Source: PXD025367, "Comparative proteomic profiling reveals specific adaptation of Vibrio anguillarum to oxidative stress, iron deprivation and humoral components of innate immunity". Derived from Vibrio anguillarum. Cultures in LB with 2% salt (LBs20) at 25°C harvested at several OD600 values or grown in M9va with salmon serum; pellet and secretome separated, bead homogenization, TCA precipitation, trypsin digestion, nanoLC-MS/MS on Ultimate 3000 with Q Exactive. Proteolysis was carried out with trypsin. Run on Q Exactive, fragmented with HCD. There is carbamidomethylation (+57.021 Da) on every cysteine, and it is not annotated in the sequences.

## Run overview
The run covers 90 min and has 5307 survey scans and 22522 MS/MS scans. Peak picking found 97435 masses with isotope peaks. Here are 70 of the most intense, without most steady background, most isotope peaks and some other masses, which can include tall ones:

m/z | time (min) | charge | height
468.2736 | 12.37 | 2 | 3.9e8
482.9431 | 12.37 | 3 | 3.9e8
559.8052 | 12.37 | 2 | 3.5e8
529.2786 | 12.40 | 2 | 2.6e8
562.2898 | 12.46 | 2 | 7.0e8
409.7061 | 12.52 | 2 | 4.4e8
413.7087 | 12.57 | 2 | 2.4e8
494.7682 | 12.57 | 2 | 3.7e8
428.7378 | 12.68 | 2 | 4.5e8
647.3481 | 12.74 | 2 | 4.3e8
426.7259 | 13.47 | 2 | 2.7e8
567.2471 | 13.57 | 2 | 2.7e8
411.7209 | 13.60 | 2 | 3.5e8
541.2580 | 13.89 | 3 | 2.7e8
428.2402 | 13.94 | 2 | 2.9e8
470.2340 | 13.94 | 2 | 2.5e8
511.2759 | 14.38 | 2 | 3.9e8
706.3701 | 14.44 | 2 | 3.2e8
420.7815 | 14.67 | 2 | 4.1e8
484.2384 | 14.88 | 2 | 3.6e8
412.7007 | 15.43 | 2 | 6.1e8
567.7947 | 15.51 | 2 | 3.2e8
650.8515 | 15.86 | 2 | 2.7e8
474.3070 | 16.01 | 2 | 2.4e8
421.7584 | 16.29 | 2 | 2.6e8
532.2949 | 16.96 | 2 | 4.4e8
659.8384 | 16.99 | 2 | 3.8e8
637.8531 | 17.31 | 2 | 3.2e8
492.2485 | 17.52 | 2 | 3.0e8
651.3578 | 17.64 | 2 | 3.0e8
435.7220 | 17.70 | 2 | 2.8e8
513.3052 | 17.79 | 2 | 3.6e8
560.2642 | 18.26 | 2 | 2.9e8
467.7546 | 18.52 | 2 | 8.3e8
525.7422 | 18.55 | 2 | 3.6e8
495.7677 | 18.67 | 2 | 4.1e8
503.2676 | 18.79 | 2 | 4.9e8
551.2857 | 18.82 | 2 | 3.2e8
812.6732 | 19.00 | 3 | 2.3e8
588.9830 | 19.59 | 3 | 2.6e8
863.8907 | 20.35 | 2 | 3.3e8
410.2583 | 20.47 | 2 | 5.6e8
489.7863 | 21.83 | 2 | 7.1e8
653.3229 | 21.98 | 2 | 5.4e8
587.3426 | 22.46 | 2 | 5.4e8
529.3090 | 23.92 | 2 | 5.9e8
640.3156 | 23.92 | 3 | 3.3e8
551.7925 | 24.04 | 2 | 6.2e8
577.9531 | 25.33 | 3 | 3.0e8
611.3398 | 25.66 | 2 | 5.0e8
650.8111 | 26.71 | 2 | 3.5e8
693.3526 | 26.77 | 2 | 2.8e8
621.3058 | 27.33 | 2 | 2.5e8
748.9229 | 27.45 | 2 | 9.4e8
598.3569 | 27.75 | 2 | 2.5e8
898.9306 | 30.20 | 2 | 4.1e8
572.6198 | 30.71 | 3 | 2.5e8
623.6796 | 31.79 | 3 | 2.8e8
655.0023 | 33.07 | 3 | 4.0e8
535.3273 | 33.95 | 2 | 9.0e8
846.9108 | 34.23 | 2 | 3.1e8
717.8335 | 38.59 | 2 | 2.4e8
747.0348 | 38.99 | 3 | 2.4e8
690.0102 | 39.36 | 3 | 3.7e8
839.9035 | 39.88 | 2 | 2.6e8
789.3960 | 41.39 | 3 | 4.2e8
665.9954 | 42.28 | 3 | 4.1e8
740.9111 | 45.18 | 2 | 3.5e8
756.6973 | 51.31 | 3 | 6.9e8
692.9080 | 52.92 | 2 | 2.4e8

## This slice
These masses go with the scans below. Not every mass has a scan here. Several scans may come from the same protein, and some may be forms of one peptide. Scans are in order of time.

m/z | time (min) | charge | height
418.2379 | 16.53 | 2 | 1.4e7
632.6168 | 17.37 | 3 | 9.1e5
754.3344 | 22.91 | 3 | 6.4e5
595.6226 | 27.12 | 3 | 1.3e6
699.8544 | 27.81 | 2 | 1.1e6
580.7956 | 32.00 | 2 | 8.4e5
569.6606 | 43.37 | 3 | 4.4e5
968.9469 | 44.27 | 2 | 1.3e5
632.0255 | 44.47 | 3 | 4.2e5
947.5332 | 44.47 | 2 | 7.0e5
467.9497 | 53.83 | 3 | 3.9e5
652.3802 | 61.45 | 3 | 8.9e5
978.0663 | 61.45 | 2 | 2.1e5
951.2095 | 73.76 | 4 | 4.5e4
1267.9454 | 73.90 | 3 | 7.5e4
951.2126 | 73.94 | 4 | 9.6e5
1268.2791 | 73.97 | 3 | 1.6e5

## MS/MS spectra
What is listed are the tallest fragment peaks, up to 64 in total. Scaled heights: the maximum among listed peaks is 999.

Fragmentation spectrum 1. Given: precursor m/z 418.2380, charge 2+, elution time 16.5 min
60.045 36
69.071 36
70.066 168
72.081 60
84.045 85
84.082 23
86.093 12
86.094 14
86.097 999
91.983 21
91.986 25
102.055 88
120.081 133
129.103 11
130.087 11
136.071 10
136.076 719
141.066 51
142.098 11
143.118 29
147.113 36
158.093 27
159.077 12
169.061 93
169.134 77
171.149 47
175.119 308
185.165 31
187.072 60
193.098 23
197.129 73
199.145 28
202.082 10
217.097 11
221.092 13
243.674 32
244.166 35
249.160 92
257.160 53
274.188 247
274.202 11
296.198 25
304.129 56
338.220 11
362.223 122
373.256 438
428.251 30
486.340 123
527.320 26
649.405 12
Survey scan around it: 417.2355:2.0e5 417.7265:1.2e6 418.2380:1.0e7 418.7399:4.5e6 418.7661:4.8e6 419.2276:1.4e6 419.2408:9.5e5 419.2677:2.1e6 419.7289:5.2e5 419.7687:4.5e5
Peptide: no peptide assigned

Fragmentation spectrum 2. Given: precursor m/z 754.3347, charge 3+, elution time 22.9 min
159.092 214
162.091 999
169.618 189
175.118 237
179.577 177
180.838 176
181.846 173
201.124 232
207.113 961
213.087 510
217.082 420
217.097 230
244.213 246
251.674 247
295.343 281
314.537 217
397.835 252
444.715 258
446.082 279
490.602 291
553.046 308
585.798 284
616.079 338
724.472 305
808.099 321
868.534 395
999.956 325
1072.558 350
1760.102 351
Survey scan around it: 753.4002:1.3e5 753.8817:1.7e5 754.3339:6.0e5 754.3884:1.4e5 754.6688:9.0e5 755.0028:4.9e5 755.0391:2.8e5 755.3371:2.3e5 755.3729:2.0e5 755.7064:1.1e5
Peptide: unidentified

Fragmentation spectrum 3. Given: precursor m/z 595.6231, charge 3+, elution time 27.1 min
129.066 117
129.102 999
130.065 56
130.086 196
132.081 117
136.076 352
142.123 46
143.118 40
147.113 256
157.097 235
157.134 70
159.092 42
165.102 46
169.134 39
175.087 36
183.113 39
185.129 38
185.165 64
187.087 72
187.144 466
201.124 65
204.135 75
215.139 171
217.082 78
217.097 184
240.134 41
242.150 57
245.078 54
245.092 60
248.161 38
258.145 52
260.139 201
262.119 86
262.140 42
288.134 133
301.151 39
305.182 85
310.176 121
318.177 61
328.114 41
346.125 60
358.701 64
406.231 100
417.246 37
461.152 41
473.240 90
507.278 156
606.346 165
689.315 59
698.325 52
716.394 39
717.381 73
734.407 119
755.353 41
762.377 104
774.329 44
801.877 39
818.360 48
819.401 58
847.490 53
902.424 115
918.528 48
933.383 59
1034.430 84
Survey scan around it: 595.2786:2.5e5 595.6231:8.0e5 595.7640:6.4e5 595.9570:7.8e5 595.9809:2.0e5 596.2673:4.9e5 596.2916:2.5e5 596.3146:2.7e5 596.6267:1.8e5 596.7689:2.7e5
Peptide: no peptide assigned

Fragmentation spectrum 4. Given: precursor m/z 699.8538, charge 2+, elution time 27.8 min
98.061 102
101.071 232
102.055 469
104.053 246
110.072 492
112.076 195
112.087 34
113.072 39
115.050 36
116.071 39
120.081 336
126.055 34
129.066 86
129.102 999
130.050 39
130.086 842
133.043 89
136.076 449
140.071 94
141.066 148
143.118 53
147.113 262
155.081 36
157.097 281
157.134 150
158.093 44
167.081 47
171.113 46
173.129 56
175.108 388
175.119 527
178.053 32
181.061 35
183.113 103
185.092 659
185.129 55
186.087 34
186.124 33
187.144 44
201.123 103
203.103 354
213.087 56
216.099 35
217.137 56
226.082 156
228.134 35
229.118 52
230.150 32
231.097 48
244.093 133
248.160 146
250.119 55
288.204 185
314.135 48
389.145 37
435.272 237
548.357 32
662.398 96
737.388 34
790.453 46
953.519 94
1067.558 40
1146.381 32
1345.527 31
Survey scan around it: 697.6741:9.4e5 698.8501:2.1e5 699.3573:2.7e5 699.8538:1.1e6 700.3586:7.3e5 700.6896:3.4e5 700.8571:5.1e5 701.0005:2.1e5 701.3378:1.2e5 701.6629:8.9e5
Peptide: TTENYQNLFLR (secure, 99%)
Explained peaks:
ion	m/z
imm. Q	101.071
imm. E	102.055
imm. R-NH3	112.087
imm. F	120.081
imm. Y	136.076
y1-NH3	158.093
a2	175.108
y1	175.119
b2-H2O	185.092
b2	203.103
y2	288.204
b3-H2O	314.135
y3	435.272
y4	548.357
y5	662.398
y6	790.453
y7	953.519
y8	1067.558

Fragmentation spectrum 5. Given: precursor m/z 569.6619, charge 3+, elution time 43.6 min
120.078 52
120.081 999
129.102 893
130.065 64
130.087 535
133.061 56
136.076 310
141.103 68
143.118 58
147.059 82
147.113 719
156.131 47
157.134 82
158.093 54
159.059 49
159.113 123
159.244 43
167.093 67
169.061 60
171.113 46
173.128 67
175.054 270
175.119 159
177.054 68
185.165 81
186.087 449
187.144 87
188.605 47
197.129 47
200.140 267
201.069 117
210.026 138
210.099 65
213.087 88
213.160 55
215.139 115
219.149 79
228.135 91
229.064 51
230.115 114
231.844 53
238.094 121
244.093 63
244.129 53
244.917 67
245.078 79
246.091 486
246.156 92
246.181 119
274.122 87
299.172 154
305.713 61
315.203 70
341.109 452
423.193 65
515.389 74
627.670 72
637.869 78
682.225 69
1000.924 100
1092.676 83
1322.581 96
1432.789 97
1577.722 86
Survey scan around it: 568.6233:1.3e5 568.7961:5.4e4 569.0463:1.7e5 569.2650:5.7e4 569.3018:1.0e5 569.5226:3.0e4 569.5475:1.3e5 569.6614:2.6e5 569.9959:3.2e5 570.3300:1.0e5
Peptide: no peptide assigned

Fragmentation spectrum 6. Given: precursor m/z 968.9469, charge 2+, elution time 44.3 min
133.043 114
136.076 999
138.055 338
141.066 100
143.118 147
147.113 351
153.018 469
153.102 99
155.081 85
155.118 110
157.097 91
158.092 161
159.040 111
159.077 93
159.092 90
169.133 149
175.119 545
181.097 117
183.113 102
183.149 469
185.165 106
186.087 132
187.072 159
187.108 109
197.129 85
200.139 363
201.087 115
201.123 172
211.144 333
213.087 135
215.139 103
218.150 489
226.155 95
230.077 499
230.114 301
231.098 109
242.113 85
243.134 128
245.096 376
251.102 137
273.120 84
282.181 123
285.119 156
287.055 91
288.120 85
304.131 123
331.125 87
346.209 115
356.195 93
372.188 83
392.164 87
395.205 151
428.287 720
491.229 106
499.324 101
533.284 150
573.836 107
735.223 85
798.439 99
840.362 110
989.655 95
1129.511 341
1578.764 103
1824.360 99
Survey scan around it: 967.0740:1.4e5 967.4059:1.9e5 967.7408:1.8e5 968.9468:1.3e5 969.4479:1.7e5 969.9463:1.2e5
Peptide: unidentified

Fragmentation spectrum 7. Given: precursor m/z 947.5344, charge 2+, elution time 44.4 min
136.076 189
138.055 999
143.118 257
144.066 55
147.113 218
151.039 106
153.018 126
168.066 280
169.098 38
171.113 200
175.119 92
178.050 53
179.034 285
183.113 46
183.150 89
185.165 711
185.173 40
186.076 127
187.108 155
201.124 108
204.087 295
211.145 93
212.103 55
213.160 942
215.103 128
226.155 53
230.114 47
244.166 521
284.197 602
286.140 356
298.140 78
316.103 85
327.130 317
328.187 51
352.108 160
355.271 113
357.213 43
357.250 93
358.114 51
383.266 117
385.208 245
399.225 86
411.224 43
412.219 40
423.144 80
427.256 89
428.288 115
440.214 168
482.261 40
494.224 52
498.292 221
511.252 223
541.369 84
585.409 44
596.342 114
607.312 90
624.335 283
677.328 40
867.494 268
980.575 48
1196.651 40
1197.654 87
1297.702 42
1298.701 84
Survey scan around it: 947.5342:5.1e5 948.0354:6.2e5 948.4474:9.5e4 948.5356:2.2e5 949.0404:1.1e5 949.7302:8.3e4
Peptide: LVAVDVTSEIPNDLALPK (secure, 99%)
Explained peaks:
ion	m/z
y1	147.113
a2	185.165
b2	213.160
y2-H2O	226.155
y2	244.166
b3	284.197
internal-AVD	286.140
internal-PND	327.130
a4	355.271
y3	357.250
b4	383.266
internal-VAVD	385.208
y4	428.288
internal-IPND	440.214
b5	498.292
internal-PNDLA	511.252
y5	541.369
internal-PNDLAL	624.335
y8	867.494
y9	980.575
y11	1196.651
y12	1297.702

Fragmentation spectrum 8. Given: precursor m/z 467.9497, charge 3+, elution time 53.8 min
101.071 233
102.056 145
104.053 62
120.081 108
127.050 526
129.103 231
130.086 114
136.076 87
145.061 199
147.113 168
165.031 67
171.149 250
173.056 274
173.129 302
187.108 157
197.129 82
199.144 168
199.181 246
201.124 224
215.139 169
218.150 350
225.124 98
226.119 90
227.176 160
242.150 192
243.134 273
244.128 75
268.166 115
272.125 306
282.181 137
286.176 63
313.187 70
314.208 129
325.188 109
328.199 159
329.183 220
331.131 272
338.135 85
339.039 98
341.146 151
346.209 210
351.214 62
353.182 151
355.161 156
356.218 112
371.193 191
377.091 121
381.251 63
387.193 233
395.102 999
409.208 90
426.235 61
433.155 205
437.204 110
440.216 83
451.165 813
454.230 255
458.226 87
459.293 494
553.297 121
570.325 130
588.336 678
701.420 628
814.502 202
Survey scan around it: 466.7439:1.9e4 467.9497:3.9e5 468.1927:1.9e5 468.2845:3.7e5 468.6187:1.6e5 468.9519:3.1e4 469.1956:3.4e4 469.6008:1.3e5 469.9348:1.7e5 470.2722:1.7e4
Peptide: SITSAKLVVIDQK (outside chance, 30%)
Explained peaks:
ion	m/z
imm. Q	101.071
y1-H2O	129.103
y1-NH3	130.086
y1	147.113
a2	173.129
b2	201.124
b7^2	351.214
b4-H2O	371.193
b6-H2O	570.325
b6	588.336
b7	701.420
y7	814.502

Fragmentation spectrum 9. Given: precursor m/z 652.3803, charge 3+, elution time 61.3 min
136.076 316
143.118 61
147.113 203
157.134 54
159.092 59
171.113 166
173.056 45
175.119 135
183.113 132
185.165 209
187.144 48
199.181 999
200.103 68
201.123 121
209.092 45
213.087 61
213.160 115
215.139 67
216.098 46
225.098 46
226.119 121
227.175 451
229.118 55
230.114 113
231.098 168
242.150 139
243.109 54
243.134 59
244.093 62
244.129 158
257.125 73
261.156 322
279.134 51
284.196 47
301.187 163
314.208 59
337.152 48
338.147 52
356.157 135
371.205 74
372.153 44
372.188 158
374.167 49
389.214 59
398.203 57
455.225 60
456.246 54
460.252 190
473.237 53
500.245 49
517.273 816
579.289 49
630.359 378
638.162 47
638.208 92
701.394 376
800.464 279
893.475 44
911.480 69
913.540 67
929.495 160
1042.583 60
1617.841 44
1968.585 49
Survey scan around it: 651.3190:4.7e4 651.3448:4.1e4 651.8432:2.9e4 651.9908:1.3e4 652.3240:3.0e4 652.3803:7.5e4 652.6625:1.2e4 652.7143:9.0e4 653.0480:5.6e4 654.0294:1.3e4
Peptide: IISAGSAVTEILVALGAQNK (secure, 99%)
Explained peaks:
ion	m/z
internal-AV-CO	143.118
y1	147.113
internal-AV	171.113
internal-IS-H2O	183.113
internal-LV-CO	185.165
a2	199.181
internal-AQ	200.103
internal-IS	201.123
internal-TE-H2O	213.087
internal-LV	213.160
internal-EI-CO	215.139
internal-SAG	216.098
b2	227.175
internal-TE	231.098
internal-ALG	242.150
internal-QN	243.109
internal-EI	243.134
y2-NH3	244.129
internal-GAQ	257.125
y2	261.156
internal-LVA	284.196
b3	314.208
y3-H2O	371.205
y3-NH3	372.188
y3	389.214
y4	460.252
y5-NH3	500.245
y5	517.273
y6	630.359
y7	701.394
b10-H2O	911.480
y9	913.540
b10	929.495
b11	1042.583

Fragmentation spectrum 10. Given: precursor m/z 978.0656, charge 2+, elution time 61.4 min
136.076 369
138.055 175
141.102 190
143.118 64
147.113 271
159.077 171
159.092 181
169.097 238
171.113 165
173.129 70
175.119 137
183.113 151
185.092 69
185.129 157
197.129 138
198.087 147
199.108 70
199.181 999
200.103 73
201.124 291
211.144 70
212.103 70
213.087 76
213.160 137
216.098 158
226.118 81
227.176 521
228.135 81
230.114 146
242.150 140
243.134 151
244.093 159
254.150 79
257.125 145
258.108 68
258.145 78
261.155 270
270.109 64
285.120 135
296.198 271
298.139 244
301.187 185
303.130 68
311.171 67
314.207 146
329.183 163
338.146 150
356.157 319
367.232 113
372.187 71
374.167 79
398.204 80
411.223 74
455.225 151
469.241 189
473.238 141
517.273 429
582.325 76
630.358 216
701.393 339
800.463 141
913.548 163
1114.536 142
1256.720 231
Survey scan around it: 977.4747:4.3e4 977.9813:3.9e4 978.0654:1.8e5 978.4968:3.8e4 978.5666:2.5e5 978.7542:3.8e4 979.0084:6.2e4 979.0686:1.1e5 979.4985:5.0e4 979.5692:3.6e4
Same neutral mass as scan 9, in a different charge state and at about the same time. The peaks in common include scan 9's b2, b3, y1, y2, y5, y6, y7 and y9.
Peptide: IISAGSAVTEILVALGAQNK (secure, 99%)
Explained peaks:
ion	m/z
y1	147.113
internal-SAG-H2O	198.087
a2	199.181
internal-SAG	216.098
b2	227.176
internal-ALG	242.150
internal-GAQ	257.125
internal-SAV	258.145
y2	261.155
b3-H2O	296.198
internal-SAGS	303.130
b3	314.207
internal-ISAG	329.183
b4-H2O	367.232
y3-NH3	372.187
y5	517.273
b7-H2O	582.325
y6	630.358
y7	701.393
y9	913.548
y12	1256.720

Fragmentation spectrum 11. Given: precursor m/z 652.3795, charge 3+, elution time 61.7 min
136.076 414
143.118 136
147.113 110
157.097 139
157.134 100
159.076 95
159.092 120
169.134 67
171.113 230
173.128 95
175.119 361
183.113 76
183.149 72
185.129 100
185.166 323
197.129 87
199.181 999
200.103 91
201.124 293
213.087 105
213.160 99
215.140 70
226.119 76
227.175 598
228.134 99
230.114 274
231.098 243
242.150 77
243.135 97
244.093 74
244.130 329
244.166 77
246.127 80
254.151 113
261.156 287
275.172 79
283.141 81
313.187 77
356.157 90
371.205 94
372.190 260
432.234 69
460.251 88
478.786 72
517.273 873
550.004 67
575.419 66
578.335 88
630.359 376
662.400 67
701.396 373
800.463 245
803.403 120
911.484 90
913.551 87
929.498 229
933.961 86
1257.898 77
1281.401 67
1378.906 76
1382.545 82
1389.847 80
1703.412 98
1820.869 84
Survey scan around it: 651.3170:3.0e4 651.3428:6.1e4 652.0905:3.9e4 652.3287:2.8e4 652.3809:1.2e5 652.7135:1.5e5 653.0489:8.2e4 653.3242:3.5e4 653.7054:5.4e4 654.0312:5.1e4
Same neutral mass as scan 10, at another charge and at about the same time. The peaks in common include scan 10's b2, y1, y2, y5, y6, y7 and y9.
Peptide: IISAGSAVTEILVALGAQNK (secure, 99%)
Explained peaks:
ion	m/z
internal-AV-CO	143.118
y1	147.113
internal-AL-CO	157.134
internal-SA	159.076
internal-AV	171.113
internal-IS-CO	173.128
internal-IS-H2O	183.113
internal-AL	185.129
internal-LV-CO	185.166
a2	199.181
internal-AQ	200.103
internal-IS	201.124
internal-TE-H2O	213.087
internal-LV	213.160
internal-EI-CO	215.140
b2	227.175
internal-TE	231.098
internal-ALG	242.150
internal-EI	243.135
y2-NH3	244.130
y2	261.156
internal-ALGA	313.187
y3-H2O	371.205
y3-NH3	372.190
y4	460.251
y5	517.273
y11^2	578.335
y6	630.359
y7	701.396
b9	800.463
b10-H2O	911.484
y9	913.551
b10	929.498

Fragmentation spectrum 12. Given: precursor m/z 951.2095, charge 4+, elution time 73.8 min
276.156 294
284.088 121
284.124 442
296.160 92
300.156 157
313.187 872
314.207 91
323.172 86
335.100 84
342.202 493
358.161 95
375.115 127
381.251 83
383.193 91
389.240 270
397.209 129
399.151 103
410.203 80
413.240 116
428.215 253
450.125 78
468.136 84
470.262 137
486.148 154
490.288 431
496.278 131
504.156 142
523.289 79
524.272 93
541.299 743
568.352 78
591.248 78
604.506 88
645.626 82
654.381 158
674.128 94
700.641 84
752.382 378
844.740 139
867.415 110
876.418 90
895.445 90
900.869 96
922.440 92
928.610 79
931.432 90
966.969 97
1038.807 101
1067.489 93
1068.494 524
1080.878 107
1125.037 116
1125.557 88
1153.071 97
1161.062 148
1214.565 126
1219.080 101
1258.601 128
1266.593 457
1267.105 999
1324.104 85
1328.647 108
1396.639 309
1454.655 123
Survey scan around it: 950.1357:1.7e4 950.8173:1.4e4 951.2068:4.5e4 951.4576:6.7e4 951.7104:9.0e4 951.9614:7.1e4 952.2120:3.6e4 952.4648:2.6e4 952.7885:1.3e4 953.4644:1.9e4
Peptide: DIIQALLEDGSDPDALYEIEHHLFAEDFDTLEK (secure, 99%)
Explained peaks:
ion	m/z
y2	276.156
internal-PDA	284.124
internal-DAL	300.156
internal-IQA	313.187
a3	314.207
b3	342.202
internal-LED	358.161
internal-DGSD	375.115
y3	389.240
internal-PDAL	397.209
internal-DPDA	399.151
b4	470.262
y4	490.288
b5-H2O	523.289
b5-NH3	524.272
b5	541.299
b6	654.381
y6	752.382
y21^3	844.740
y7	867.415
y15^2	922.440
y9	1067.489
y17^2	1068.494
y18^2	1125.037
b21-NH3^2	1161.062
y10	1214.565
y21^2	1266.593
y21^2 M+1	1267.105
y22^2	1324.104

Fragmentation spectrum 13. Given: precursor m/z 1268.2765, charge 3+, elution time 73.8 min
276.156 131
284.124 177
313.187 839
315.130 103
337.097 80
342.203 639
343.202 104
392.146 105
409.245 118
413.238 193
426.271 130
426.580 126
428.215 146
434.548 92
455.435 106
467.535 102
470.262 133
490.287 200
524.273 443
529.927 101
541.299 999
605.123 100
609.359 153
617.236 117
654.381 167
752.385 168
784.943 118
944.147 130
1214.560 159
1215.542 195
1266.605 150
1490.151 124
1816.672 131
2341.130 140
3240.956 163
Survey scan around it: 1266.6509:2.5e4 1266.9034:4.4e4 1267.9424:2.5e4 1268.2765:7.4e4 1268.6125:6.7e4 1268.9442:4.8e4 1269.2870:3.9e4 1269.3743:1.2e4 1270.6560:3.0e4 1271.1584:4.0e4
Peptide: DIIQALLEDGSDPDALYEIEHHLFAEDFDTLEK as its M+1 isotope (probable, 90%)
Explained peaks:
ion	m/z
y2	276.156
internal-PDA	284.124
internal-IQA	313.187
b3	342.203
internal-EDF	392.146
internal-IIQA	426.271
b4	470.262
y4	490.287
b5-NH3	524.273
b5	541.299
b6	654.381
y6	752.385
y10	1214.560
y21^2	1266.605

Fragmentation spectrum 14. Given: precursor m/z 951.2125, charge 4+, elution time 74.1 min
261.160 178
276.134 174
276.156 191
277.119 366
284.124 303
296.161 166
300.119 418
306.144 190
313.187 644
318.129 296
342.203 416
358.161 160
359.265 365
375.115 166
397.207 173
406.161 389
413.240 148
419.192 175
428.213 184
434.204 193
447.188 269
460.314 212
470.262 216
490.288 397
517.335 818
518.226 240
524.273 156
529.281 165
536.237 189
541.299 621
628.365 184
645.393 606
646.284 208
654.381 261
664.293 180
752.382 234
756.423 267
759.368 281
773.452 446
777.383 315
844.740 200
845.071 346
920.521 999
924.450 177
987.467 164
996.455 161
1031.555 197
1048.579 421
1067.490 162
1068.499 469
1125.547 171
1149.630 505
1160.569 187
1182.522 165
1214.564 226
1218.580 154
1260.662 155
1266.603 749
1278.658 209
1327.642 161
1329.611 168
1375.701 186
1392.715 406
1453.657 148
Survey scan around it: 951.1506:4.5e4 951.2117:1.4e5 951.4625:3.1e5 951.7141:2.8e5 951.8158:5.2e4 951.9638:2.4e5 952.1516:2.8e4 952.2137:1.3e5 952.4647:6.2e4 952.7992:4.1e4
The same precursor as scan 12 and at about the same time. Shared peaks include that scan's y2, y4, y6, y9, y10, y17^2, y21^2 and y21^3.
Peptide: DIIQALLEDGSDPDALYEIEHHLFAEDFDTLEK (secure, 99%)
Explained peaks:
ion	m/z
y2	276.156
internal-PDA	284.124
internal-SDP	300.119
internal-IQA	313.187
b3	342.203
internal-LED	358.161
internal-DGSD	375.115
internal-PDAL	397.207
y7^2	434.204
b4	470.262
y4	490.288
b5-NH3	524.273
b5	541.299
b6	654.381
y6	752.382
y21^3	844.740
y21^3 M+1	845.071
y8	996.455
y9	1067.490
y17^2	1068.499
y19^2	1160.569
y10	1214.564
y21^2	1266.603
y11	1327.642
y25^2	1453.657

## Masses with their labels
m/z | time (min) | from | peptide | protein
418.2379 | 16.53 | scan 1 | no label | -
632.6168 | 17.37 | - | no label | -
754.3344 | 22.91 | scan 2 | no label | -
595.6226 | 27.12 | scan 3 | no label | -
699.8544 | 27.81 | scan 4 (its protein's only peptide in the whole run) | TTENYQNLFLR | YchF/TatD family DNA exonuclease (A0A289GBI5) (rests on one peptide)
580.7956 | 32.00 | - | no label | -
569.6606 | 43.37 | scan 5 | no label | -
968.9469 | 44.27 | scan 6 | no label | -
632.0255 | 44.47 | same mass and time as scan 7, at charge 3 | LVAVDVTSEIPNDLALPK | Hemin ABC transporter substrate-binding protein (A0A378MQP7)
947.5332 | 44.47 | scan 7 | LVAVDVTSEIPNDLALPK | Hemin ABC transporter substrate-binding protein (A0A378MQP7)
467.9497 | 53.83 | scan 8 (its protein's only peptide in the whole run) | SITSAKLVVIDQK (only a guess) | zntR, if the peptide is right (rests on one peptide)
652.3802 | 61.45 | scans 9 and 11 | IISAGSAVTEILVALGAQNK | Hemin ABC transporter substrate-binding protein (A0A378MQP7)
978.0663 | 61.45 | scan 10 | IISAGSAVTEILVALGAQNK | Hemin ABC transporter substrate-binding protein (A0A378MQP7)
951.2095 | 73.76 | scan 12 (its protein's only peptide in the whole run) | DIIQALLEDGSDPDALYEIEHHLFAEDFDTLEK | rraB (rests on one peptide)
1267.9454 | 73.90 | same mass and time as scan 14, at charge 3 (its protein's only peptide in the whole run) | DIIQALLEDGSDPDALYEIEHHLFAEDFDTLEK | rraB (rests on one peptide)
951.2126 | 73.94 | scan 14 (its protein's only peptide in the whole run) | DIIQALLEDGSDPDALYEIEHHLFAEDFDTLEK | rraB (rests on one peptide)
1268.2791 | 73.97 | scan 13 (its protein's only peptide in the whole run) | DIIQALLEDGSDPDALYEIEHHLFAEDFDTLEK as its M+1 isotope | rraB (rests on one peptide)

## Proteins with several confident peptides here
- Scans 7, 9, 10 and 11: 2 peptides of Hemin ABC transporter substrate-binding protein (ERJ77_00910, A0A378MQP7). These scans cover residues 28-65 of its 282 residues.